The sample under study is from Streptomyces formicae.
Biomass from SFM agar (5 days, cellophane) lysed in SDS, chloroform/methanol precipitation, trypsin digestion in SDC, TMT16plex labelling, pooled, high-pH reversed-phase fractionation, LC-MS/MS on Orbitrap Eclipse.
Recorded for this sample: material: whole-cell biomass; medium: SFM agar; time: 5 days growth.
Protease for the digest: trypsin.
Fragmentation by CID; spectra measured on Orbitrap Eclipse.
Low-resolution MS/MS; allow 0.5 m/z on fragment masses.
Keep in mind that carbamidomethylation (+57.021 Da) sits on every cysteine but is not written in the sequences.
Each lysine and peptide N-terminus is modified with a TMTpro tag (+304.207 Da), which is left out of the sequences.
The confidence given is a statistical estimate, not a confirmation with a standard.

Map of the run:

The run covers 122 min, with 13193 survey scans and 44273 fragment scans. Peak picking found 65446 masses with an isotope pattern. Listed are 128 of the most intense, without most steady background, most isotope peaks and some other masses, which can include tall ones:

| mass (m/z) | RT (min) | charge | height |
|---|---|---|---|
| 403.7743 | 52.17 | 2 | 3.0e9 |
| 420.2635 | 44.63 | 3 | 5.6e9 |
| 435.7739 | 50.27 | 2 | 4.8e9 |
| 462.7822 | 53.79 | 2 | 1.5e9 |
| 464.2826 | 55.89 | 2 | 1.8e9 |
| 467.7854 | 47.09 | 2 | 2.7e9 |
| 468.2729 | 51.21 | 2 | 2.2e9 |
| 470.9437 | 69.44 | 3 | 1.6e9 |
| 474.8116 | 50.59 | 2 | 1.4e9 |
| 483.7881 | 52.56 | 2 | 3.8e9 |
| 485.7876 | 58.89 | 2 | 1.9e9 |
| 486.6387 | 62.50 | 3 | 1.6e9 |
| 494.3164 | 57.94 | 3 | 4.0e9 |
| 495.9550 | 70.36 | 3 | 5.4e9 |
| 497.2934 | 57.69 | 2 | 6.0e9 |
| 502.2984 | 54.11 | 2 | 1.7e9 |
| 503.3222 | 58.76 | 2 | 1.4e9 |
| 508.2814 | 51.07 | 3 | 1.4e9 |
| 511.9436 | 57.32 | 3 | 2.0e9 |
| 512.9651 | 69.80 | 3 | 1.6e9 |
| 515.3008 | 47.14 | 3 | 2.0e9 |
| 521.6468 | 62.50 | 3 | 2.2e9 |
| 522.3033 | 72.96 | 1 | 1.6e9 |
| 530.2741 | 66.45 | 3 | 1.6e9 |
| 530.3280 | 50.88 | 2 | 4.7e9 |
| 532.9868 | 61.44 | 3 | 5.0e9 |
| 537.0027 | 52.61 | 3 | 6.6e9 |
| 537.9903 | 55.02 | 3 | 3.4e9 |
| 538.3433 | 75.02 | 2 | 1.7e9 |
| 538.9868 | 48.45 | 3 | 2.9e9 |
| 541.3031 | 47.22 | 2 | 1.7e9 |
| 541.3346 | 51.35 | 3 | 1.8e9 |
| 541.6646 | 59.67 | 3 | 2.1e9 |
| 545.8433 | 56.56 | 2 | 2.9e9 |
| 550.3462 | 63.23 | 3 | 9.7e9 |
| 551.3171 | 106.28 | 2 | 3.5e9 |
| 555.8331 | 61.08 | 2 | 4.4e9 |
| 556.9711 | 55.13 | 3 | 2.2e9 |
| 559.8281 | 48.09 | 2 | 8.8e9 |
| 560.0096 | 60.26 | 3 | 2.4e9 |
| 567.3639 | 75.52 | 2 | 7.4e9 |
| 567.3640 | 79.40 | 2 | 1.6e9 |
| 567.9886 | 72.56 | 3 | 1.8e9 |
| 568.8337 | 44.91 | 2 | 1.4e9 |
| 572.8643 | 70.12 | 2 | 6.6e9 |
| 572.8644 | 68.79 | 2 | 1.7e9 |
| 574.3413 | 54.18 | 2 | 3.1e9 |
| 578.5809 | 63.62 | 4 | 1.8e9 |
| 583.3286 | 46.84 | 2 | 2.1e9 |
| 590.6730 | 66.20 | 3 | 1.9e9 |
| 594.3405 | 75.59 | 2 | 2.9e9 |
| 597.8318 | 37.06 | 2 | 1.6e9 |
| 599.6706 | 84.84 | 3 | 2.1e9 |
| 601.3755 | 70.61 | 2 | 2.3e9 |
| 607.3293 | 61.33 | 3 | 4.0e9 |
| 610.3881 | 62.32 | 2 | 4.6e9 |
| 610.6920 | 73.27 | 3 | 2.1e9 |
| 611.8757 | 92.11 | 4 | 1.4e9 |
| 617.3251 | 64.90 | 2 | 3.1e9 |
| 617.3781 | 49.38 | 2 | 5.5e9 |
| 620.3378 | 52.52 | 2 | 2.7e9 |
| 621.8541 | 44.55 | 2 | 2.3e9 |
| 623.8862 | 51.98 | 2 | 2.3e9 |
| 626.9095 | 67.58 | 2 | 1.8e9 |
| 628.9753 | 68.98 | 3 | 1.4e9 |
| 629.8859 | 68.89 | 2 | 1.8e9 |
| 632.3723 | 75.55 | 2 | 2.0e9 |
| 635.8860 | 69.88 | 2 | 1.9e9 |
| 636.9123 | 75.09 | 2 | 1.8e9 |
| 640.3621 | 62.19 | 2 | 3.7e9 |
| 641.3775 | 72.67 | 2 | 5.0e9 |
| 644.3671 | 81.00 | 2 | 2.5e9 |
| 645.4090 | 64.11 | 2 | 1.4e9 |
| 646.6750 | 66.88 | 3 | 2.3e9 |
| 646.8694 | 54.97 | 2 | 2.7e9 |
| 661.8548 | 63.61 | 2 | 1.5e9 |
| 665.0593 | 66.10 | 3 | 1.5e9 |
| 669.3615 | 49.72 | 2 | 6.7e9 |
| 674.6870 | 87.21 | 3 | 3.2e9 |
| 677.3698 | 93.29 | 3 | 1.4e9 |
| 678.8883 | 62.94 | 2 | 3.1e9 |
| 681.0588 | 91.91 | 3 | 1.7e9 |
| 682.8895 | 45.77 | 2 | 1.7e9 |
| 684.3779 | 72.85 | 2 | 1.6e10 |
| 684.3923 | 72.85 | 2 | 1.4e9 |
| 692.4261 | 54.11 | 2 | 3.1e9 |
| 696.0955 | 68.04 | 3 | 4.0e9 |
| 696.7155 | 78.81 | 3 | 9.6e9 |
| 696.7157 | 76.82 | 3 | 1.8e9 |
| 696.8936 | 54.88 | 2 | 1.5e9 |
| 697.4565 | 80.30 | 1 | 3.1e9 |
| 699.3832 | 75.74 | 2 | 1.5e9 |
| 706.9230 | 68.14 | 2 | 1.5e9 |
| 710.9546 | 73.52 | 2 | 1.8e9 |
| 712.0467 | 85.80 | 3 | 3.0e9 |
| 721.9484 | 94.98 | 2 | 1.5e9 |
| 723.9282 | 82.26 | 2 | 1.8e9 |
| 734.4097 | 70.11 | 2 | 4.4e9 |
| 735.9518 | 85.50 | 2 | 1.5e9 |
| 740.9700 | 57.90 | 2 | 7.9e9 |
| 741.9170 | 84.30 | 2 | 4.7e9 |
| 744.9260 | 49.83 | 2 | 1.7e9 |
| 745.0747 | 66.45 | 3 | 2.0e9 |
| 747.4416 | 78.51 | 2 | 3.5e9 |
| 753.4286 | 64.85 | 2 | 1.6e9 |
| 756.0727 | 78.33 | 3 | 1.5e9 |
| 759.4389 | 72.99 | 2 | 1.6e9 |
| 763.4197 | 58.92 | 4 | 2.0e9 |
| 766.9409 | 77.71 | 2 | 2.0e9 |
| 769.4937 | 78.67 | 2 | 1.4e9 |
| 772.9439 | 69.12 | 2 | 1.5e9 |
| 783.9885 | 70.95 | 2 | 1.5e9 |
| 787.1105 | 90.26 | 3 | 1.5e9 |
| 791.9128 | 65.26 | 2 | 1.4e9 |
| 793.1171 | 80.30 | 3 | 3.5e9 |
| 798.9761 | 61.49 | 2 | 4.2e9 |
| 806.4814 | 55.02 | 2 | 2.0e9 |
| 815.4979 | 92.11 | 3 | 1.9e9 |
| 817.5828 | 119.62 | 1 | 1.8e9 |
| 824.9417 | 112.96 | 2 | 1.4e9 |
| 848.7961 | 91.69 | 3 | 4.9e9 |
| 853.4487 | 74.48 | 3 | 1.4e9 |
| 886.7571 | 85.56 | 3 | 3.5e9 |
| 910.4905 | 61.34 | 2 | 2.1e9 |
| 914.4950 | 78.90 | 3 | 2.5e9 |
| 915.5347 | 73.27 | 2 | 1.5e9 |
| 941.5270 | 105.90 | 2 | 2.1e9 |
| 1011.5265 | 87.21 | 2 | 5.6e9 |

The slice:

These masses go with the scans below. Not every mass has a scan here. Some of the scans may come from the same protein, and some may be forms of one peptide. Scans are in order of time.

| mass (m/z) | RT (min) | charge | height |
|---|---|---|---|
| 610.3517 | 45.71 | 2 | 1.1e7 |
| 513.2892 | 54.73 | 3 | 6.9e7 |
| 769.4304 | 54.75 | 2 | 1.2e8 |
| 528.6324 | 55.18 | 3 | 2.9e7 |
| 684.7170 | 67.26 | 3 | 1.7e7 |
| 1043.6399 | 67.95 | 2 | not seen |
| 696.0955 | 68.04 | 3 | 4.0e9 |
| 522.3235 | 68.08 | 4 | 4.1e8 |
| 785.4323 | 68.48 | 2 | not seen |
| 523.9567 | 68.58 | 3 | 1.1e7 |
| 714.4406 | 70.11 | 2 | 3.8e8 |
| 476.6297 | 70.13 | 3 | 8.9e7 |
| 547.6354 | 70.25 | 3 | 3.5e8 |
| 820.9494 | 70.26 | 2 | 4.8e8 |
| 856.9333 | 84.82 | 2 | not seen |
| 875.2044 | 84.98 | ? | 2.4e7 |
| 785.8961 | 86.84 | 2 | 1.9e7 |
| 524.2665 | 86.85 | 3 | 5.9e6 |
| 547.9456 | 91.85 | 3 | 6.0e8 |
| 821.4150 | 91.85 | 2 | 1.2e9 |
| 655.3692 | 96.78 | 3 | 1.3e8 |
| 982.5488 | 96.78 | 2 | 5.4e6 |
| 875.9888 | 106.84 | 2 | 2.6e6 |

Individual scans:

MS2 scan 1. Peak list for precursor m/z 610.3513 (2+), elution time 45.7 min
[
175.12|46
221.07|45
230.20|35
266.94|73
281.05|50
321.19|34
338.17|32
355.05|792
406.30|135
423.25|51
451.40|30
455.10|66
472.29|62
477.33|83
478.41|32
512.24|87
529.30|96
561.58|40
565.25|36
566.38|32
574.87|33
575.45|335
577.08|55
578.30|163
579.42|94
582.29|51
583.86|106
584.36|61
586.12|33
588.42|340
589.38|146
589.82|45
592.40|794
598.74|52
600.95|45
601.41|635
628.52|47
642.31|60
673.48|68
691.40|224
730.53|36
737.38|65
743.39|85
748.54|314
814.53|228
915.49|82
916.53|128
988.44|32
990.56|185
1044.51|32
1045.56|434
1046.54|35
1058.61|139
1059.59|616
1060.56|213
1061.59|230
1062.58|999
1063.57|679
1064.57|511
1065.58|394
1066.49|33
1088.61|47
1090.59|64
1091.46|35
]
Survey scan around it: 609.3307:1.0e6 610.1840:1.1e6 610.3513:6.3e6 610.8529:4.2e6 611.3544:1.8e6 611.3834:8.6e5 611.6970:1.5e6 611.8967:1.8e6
Leading candidate: TATLGPAER (99%)
Matched peaks: {"175.12": "y1", "472.29": "y4", "529.30": "y5", "642.31": "y6", "743.39": "y7", "814.53": "y8", "406.30": "b1", "477.33": "b2", "578.30": "b3", "691.40": "b4", "748.54": "b5", "916.53": "b7", "1045.56": "b8", "512.24": "y5-NH3", "673.48": "b4-H2O", "730.53": "b5-H2O", "601.41": "prec-H2O++", "478.41": "b2 isotope", "1046.54": "b8 isotope"}

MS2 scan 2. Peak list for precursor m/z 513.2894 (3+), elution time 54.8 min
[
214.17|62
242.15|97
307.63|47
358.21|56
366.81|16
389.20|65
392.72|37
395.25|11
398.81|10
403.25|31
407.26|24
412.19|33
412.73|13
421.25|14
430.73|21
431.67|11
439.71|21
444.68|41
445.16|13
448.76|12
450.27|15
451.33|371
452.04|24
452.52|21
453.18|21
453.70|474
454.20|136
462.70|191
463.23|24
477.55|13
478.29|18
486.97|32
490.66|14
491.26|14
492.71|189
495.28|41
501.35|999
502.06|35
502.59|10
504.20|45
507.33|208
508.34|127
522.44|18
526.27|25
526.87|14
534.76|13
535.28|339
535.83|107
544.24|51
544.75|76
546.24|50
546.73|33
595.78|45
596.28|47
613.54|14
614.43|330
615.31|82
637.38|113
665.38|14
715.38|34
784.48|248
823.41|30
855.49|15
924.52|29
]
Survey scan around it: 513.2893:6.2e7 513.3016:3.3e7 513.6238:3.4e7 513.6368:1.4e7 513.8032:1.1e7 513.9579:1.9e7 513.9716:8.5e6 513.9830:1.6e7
Leading candidate: SICGTTYK (99%)
Matched peaks: {"451.33": "y1", "614.43": "y2", "715.38": "y3", "823.41": "b5", "412.19": "b5++", "924.52": "b6", "462.70": "b6++", "544.24": "b7++", "453.70": "b6-H2O++", "535.28": "b7-H2O++", "637.38": "a3", "507.33": "prec-H2O+++", "615.31": "y2 isotope"}

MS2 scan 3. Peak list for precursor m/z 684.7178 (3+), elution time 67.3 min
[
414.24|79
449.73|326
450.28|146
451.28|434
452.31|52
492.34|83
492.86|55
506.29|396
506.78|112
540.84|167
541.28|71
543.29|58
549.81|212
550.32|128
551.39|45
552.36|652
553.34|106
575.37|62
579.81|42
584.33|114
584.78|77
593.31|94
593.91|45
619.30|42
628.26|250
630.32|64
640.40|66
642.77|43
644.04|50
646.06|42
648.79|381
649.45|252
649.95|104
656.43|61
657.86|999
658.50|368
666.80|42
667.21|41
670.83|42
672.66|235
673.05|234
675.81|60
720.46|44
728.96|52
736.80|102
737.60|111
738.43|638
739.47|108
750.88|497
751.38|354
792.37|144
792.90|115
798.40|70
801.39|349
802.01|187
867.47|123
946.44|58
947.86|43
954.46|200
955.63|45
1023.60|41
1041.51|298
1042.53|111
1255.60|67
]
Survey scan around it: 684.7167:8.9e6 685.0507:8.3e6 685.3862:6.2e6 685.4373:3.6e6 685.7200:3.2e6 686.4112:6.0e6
Leading candidate: THLGNALSSEWTK (99%)
Matched peaks: {"451.28": "y1", "552.36": "y2", "738.43": "y3", "867.47": "y4", "954.46": "y5", "1041.51": "y6", "543.29": "b2", "656.43": "b3", "414.24": "b5++", "449.73": "b6++", "506.29": "b7++", "593.31": "b9++", "657.86": "b10++", "750.88": "b11++", "801.39": "b12++", "720.46": "y3-H2O", "540.84": "b8-H2O++", "584.33": "b9-H2O++", "648.79": "b10-H2O++", "792.37": "b12-H2O++", "549.81": "b8++ or y12+++", "452.31": "y1 isotope", "553.34": "y2 isotope", "739.47": "y3 isotope", "955.63": "y5 isotope", "1042.53": "y6 isotope"}

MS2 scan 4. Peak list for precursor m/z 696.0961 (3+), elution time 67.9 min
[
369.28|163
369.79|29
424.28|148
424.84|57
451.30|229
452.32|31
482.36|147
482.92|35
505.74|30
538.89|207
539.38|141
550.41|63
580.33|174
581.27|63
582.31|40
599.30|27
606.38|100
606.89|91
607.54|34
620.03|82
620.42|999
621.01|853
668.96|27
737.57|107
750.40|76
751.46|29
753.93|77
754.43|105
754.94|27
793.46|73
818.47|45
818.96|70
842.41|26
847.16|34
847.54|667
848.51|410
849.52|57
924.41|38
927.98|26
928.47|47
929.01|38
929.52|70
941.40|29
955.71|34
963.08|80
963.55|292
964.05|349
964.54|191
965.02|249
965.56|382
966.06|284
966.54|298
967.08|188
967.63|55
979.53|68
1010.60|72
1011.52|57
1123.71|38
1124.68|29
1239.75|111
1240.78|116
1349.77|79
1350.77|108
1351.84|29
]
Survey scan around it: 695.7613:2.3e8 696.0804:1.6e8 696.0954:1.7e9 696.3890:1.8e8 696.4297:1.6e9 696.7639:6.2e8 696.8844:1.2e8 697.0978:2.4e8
Leading candidate: KPELYPGIEK (99%)
Matched peaks: {"451.30": "y1", "580.33": "y2", "750.40": "y4", "847.54": "y5", "424.28": "y5++", "1010.60": "y6", "505.74": "y6++", "1123.71": "y7", "1349.77": "y9", "737.57": "b1", "369.28": "b1++", "963.55": "b3", "482.36": "b3++", "538.89": "b4++", "1239.75": "b5", "620.42": "b5++", "668.96": "b6++", "754.43": "b8++", "818.47": "b9++", "452.32": "y1 isotope", "581.27": "y2 isotope", "751.46": "y4 isotope", "848.51": "y5 isotope", "1011.52": "y6 isotope", "1124.68": "y7 isotope"}

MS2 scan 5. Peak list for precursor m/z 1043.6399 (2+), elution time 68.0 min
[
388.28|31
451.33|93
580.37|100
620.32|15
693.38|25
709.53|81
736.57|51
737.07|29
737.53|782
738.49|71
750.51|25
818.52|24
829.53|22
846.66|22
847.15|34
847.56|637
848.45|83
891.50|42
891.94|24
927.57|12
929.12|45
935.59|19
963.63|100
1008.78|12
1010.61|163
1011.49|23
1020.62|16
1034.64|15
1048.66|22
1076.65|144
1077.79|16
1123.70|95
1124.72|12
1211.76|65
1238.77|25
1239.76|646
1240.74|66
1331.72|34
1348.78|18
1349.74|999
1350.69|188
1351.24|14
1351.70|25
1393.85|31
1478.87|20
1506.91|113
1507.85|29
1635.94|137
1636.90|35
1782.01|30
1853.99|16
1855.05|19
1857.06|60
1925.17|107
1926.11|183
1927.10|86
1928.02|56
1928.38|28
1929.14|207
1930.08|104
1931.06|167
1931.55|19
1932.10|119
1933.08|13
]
Same neutral mass as scan 4, in a different charge state and at about the same time. The peaks in common include that scan's b9++, y1, y2, y4, y5, y6, y7 and y9.
Leading candidate: KPELYPGIEK (99%)
Matched peaks: {"451.33": "y1", "580.37": "y2", "693.38": "y3", "750.51": "y4", "847.56": "y5", "1010.61": "y6", "1123.70": "y7", "1349.74": "y9", "737.53": "b1", "963.63": "b3", "1076.65": "b4", "1239.76": "b5", "1393.85": "b7", "1506.91": "b8", "1635.94": "b9", "818.52": "b9++", "829.53": "y5-H2O", "1331.72": "y9-H2O", "709.53": "a1", "935.59": "a3", "1048.66": "a4", "1211.76": "a5", "1478.87": "a8", "738.49": "b1 isotope", "848.45": "y5 isotope", "1011.49": "y6 isotope", "1077.79": "b4 isotope", "1124.72": "y7 isotope", "1240.74": "b5 isotope", "1350.69": "y9 isotope", "1507.85": "b8 isotope", "1636.90": "b9 isotope"}

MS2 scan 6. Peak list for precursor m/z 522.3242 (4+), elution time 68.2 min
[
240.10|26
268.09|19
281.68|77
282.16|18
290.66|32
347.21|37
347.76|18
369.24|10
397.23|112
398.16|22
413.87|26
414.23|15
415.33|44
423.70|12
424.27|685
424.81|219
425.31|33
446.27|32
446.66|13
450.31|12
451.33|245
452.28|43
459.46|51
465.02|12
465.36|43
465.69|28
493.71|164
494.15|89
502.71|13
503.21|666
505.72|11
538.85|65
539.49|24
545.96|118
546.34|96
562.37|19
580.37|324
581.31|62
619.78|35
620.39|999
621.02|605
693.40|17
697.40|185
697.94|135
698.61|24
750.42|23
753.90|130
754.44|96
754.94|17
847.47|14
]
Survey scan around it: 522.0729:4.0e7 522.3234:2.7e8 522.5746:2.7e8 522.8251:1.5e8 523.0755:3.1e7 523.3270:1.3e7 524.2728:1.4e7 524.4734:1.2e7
The same neutral mass as scan 4, at another charge and at about the same time. Shared peaks include that scan's b4++, b5++, y1, y2, y4 and y5++.
Leading candidate: KPELYPGIEK (99%)
Matched peaks: {"451.33": "y1", "580.37": "y2", "290.66": "y2++", "347.21": "y3++", "750.42": "y4", "424.27": "y5++", "538.85": "b4++", "620.39": "b5++", "697.40": "b7++", "753.90": "b8++", "415.33": "y5-H2O++", "452.28": "y1 isotope", "581.31": "y2 isotope"}

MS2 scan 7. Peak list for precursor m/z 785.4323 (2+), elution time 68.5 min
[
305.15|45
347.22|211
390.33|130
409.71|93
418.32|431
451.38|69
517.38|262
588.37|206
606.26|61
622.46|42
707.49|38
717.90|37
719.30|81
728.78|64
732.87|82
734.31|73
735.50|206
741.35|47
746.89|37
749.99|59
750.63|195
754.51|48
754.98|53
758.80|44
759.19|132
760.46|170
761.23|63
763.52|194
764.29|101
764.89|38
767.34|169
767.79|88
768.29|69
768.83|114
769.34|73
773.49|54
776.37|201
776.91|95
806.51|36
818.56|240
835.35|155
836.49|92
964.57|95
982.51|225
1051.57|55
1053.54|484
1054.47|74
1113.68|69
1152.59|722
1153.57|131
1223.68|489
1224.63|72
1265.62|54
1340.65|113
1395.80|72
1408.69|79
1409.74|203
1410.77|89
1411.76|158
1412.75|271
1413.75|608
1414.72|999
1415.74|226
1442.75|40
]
Leading candidate: LVAFTQSGDTAR (99%)
Matched peaks: {"347.22": "y3", "606.26": "y6", "734.31": "y7", "835.35": "y8", "982.51": "y9", "1053.54": "y10", "1152.59": "y11", "418.32": "b1", "517.38": "b2", "588.37": "b3", "735.50": "b4", "836.49": "b5", "964.57": "b6", "1051.57": "b7", "1223.68": "b9", "1395.80": "b11", "818.56": "b5-H2O", "390.33": "a1", "707.49": "a4", "776.37": "prec-H2O++", "1054.47": "y10 isotope", "1153.57": "y11 isotope", "1224.63": "b9 isotope"}

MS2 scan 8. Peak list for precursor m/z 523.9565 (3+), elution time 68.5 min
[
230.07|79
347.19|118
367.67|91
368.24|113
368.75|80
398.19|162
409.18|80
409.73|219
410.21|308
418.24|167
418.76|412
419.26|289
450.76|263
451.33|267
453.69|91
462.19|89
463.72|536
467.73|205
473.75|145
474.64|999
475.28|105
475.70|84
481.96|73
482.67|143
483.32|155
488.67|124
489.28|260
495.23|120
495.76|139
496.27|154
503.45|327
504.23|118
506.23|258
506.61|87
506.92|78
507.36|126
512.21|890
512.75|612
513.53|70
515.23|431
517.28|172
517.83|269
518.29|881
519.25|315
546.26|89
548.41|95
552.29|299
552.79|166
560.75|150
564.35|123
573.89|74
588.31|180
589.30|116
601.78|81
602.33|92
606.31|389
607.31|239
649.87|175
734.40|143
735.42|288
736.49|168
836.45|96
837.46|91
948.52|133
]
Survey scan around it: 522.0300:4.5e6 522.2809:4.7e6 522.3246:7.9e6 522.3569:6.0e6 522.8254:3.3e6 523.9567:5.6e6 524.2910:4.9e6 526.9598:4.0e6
Same neutral mass as scan 7, in a different charge state and at about the same time. The peaks in common include that scan's b2, b3, b4, b5, y3, y6 and y7.
Leading candidate: LVAFTQSGDTAR (99%)
Matched peaks: {"347.19": "y3", "462.19": "y4", "606.31": "y6", "734.40": "y7", "367.67": "y7++", "517.28": "b2", "588.31": "b3", "735.42": "b4", "836.45": "b5", "489.28": "a2", "418.24": "b1 or y8++", "518.29": "prec-H2O+++", "736.49": "b4 isotope"}

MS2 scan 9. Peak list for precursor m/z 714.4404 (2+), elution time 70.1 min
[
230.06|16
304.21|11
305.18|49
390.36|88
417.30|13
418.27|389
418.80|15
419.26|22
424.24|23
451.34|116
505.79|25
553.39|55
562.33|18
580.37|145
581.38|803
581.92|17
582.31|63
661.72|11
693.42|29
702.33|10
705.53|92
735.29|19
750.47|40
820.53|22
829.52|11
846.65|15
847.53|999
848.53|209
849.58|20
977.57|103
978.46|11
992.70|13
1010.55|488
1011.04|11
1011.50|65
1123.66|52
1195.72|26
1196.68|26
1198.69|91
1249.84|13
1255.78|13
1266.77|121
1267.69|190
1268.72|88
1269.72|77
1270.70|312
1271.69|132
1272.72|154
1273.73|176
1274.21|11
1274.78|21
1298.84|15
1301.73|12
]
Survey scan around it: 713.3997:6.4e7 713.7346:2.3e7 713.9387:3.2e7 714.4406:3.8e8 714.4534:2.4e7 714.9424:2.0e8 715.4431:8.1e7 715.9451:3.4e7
Relative to scan 5, this peptide measures about 658.40 Da lighter. Shared peaks include scan 5's y1, y2, y3, y4, y5 and y6. Shifted by that mass: scan 5's b4 to 418.27 (b1 here), b5 to 581.38 (b2 here), b8 to 848.53 (b5 here), b9 to 977.57 (b6 here).
Leading candidate: LYPGIEK (99%)
Matched peaks: {"451.34": "y1", "580.37": "y2", "693.42": "y3", "750.47": "y4", "847.53": "y5", "424.24": "y5++", "1010.55": "y6", "505.79": "y6++", "418.27": "b1", "581.38": "b2", "848.53": "b5", "977.57": "b6", "829.52": "y5-H2O", "390.36": "a1", "553.39": "a2", "820.53": "a5", "705.53": "prec-H2O++", "849.58": "b5 isotope", "978.46": "b6 isotope"}

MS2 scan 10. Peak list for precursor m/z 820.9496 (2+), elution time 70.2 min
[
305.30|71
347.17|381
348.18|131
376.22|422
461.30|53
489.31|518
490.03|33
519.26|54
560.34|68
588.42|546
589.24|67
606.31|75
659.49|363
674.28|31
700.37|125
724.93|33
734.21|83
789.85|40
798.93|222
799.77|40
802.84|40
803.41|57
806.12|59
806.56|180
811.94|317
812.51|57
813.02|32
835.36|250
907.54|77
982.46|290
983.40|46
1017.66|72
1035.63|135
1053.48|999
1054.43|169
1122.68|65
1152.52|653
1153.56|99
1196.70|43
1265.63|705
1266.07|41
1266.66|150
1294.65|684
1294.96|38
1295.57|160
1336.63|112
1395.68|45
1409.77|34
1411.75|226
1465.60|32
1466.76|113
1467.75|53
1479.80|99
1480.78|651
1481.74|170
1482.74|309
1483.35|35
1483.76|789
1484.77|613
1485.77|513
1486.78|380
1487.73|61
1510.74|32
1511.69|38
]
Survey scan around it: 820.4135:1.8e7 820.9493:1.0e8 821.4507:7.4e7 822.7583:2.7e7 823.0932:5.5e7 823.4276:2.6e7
Relative to scan 7, the neutral mass is about 71.03 Da heavier. The peaks in common include that scan's y3, y6, y7, y8, y9, y10 and y11. Shifted by that mass: that scan's b1 to 489.31 (b2 here), b2 to 588.42 (b3 here), b3 to 659.49 (b4 here), b4 to 806.56 (b5 here), b5 to 907.54 (b6 here).
Leading candidate: ALVAFTQSGDTAR (99%)
Matched peaks: {"347.17": "y3", "519.26": "y5", "606.31": "y6", "734.21": "y7", "835.36": "y8", "982.46": "y9", "1053.48": "y10", "1152.52": "y11", "1265.63": "y12", "376.22": "b1", "489.31": "b2", "588.42": "b3", "659.49": "b4", "806.56": "b5", "907.54": "b6", "1035.63": "b7", "1122.68": "b8", "1294.65": "b10", "1395.68": "b11", "1466.76": "b12", "1017.66": "b7-H2O", "461.30": "a2", "560.34": "a3", "811.94": "prec-H2O++", "983.40": "y9 isotope", "1054.43": "y10 isotope", "1153.56": "y11 isotope", "1467.75": "b12 isotope"}

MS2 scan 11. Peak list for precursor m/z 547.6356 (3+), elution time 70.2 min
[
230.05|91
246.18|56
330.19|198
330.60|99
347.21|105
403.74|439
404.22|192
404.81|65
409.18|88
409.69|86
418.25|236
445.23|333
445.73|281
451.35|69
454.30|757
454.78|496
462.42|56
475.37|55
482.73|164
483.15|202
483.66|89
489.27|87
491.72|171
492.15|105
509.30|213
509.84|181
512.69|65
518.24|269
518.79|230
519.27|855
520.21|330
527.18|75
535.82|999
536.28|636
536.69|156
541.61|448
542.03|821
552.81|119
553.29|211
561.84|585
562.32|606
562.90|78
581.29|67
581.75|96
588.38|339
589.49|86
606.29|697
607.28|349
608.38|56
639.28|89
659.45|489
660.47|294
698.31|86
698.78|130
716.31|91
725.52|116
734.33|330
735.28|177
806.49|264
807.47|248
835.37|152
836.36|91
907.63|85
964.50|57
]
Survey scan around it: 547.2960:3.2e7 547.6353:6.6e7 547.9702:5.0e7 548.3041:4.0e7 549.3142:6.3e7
Same neutral mass as scan 10, at another charge and at about the same time. Recurring here: scan 10's b4, b5, b6, y3, y5, y6, y7 and y8.
Leading candidate: ALVAFTQSGDTAR (99%)
Matched peaks: {"246.18": "y2", "347.21": "y3", "462.42": "y4", "519.27": "y5", "606.29": "y6", "734.33": "y7", "835.37": "y8", "418.25": "y8++", "491.72": "y9++", "527.18": "y10++", "489.27": "b2", "588.38": "b3", "659.45": "b4", "806.49": "b5", "907.63": "b6", "454.30": "b6++", "562.32": "b8++", "698.31": "b11++", "716.31": "y7-H2O", "964.50": "y9-H2O", "509.30": "b7-H2O++", "552.81": "b8-H2O++", "581.29": "b9-H2O++", "330.19": "y3-NH3 or b4++", "445.23": "b6-H2O++ or y4-NH3", "518.24": "b7++ or y10-H2O++", "541.61": "prec-H2O+++", "520.21": "y5 isotope", "589.49": "b3 isotope", "607.28": "y6 isotope", "735.28": "y7 isotope", "836.36": "y8 isotope"}

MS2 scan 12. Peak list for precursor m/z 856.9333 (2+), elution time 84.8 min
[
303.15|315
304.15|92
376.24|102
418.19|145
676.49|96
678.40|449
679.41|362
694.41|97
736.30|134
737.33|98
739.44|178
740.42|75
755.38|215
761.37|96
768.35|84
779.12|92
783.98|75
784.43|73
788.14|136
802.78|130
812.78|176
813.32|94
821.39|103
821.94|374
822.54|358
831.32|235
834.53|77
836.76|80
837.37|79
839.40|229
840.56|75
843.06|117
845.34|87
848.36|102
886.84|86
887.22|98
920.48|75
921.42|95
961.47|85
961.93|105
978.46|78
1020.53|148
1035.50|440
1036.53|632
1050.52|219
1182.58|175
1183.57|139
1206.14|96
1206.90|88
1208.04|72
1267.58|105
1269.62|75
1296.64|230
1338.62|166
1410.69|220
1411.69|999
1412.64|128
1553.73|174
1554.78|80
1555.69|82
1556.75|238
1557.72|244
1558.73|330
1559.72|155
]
Leading candidate: AACEIADFLDGRA (99%)
Matched peaks: {"303.15": "y3", "418.19": "y4", "678.40": "y6", "376.24": "b1", "736.30": "b4", "920.48": "b6", "1035.50": "b7", "1182.58": "b8", "1410.69": "b10", "821.39": "a5", "1183.57": "b8 isotope"}

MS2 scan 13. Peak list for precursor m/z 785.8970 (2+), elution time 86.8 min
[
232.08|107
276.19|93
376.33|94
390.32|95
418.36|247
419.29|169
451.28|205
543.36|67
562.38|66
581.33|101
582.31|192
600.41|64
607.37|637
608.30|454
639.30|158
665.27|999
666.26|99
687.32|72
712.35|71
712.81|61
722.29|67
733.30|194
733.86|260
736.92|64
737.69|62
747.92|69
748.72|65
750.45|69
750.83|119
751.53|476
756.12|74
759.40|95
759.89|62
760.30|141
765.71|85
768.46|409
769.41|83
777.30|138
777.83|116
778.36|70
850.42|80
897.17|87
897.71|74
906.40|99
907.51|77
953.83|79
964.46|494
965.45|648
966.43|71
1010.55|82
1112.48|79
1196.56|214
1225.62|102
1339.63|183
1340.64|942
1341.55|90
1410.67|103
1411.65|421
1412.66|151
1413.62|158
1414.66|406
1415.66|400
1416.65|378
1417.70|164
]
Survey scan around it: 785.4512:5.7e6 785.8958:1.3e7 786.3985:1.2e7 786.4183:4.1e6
Leading candidate: ACEIADFLDGR (95%)
Matched peaks: {"232.08": "y2", "607.37": "y5", "722.29": "y6", "906.40": "y8", "376.33": "b1", "665.27": "b3", "964.46": "b6", "1339.63": "b9", "760.30": "b4-H2O", "750.45": "a4", "666.26": "b3 isotope"}

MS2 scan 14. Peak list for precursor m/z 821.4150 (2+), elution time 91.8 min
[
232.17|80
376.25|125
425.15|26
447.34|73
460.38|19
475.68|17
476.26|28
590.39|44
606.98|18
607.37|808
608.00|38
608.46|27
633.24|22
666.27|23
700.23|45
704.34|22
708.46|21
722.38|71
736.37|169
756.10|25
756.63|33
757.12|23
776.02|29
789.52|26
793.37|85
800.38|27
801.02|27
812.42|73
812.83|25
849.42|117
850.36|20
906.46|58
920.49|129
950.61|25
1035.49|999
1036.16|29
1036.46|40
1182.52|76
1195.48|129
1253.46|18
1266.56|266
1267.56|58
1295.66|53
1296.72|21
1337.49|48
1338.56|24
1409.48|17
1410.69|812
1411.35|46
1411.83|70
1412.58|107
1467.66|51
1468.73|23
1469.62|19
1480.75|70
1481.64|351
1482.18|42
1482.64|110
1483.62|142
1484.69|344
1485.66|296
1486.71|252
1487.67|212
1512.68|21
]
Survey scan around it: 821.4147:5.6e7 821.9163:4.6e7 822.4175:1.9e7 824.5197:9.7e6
Compared with scan 13, the neutral mass is about 71.04 Da heavier. Shared peaks include scan 13's b1, y2, y6 and y8. Shifted by that mass: that scan's b3 to 736.37 (b4 here), b9 to 1410.69 (b10 here).
Leading candidate: AACEIADFLDGR (99%)
Matched peaks: {"232.17": "y2", "460.38": "y4", "722.38": "y6", "793.37": "y7", "906.46": "y8", "1035.49": "y9", "1195.48": "y10", "1266.56": "y11", "376.25": "b1", "447.34": "b2", "736.37": "b4", "849.42": "b5", "920.49": "b6", "1182.52": "b8", "1295.66": "b9", "1410.69": "b10", "1467.66": "b11", "704.34": "y6-H2O", "708.46": "a4", "607.37": "y5 or b3", "812.42": "prec-H2O++", "850.36": "b5 isotope", "1267.56": "y11 isotope", "1296.72": "b9 isotope", "1468.73": "b11 isotope"}

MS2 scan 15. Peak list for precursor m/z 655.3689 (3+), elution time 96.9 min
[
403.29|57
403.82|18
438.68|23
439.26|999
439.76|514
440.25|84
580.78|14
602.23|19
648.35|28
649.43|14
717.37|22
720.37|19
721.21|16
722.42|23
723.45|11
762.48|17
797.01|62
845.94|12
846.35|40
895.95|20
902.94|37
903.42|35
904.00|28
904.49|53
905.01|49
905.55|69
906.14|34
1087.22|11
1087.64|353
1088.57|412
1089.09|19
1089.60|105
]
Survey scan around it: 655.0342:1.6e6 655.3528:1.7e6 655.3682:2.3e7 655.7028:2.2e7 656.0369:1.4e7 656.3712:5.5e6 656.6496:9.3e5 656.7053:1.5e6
Leading candidate: GRFPDPVELFEVVR (99%)
Matched peaks: {"1087.64": "y9", "439.26": "b5++", "846.35": "b12++", "648.35": "b3-NH3"}

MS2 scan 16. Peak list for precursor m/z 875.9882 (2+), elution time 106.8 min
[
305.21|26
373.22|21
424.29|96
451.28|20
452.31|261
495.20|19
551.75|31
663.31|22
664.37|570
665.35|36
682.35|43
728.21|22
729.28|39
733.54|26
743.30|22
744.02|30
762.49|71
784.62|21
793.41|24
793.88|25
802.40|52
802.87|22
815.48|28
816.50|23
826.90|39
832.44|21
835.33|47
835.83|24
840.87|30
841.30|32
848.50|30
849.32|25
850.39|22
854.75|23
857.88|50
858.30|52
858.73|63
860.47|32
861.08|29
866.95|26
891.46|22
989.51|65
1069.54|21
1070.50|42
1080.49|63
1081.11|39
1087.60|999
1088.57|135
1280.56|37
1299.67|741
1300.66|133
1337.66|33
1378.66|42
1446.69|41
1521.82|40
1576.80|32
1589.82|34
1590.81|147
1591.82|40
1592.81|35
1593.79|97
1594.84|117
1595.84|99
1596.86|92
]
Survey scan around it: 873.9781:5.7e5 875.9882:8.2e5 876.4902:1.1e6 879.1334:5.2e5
Leading candidate: FPDPVELFEVVR (99%)
Matched peaks: {"373.22": "y3", "762.49": "y6", "891.46": "y7", "1087.60": "y9", "1299.67": "y11", "452.31": "b1", "664.37": "b3", "860.47": "b5", "989.51": "b6", "1378.66": "b9", "1576.80": "b11", "1069.54": "y9-H2O", "1070.50": "y9-NH3", "743.30": "b4-H2O", "424.29": "a1", "733.54": "a4", "832.44": "a5", "866.95": "prec-H2O++", "665.35": "b3 isotope", "1088.57": "y9 isotope", "1300.66": "y11 isotope"}

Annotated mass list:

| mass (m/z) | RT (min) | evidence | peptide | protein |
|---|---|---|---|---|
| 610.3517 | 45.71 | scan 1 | TATLGPAER | glycerol-3-phosphate dehydrogenase (A0A291QDU9) |
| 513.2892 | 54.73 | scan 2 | SICGTTYK | Pyruvate kinase (A0A291QGB3) |
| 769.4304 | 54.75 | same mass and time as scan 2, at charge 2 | SICGTTYK | Pyruvate kinase (A0A291QGB3) |
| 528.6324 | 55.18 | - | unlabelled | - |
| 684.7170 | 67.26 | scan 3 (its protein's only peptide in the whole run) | THLGNALSSEWTK | Putative ABC transporter transmembrane protein (A0A291QG74) (rests on one peptide) |
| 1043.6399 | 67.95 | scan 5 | KPELYPGIEK | Glycerophosphoryl diester phosphodiesterase (A0A291Q610) |
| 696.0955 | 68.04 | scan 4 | KPELYPGIEK | Glycerophosphoryl diester phosphodiesterase (A0A291Q610) |
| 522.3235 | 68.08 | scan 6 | KPELYPGIEK | Glycerophosphoryl diester phosphodiesterase (A0A291Q610) |
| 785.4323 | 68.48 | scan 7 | LVAFTQSGDTAR | Pyruvate kinase (A0A291QGB3) |
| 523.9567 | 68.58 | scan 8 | LVAFTQSGDTAR | Pyruvate kinase (A0A291QGB3) |
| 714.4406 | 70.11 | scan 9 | LYPGIEK | Glycerophosphoryl diester phosphodiesterase (A0A291Q610) |
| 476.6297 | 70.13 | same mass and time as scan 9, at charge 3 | LYPGIEK | Glycerophosphoryl diester phosphodiesterase (A0A291Q610) |
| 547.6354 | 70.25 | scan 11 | ALVAFTQSGDTAR | Pyruvate kinase (A0A291QGB3) |
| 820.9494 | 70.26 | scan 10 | ALVAFTQSGDTAR | Pyruvate kinase (A0A291QGB3) |
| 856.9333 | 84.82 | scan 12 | AACEIADFLDGRA | Pyruvate kinase (A0A291QGB3) |
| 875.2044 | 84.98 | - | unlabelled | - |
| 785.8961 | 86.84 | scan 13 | ACEIADFLDGR | Pyruvate kinase (A0A291QGB3) |
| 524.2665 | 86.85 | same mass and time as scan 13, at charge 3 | ACEIADFLDGR | Pyruvate kinase (A0A291QGB3) |
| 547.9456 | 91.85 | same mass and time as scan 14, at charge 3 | AACEIADFLDGR | Pyruvate kinase (A0A291QGB3) |
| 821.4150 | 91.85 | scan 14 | AACEIADFLDGR | Pyruvate kinase (A0A291QGB3) |
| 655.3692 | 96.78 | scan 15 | GRFPDPVELFEVVR | coaBC |
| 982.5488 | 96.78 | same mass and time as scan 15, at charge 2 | GRFPDPVELFEVVR | coaBC |
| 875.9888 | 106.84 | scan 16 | FPDPVELFEVVR | coaBC |

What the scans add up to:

- Scans 2, 7, 8, 10, 11, 12, 13 and 14: 6 peptides of Pyruvate kinase (KY5_5549c, A0A291QGB3). These scans cover residues 102-109 and 360-384 of its 476 residues.
- Scans 4, 5, 6 and 9: 2 peptides of Glycerophosphoryl diester phosphodiesterase (KY5_1899, A0A291Q610). These scans cover residues 160-169 of its 298 residues.
- Scans 15 and 16: 2 peptides of Coenzyme A biosynthesis bifunctional protein CoaBC (coaBC, A0A291Q443). These scans cover residues 161-174 of its 401 residues.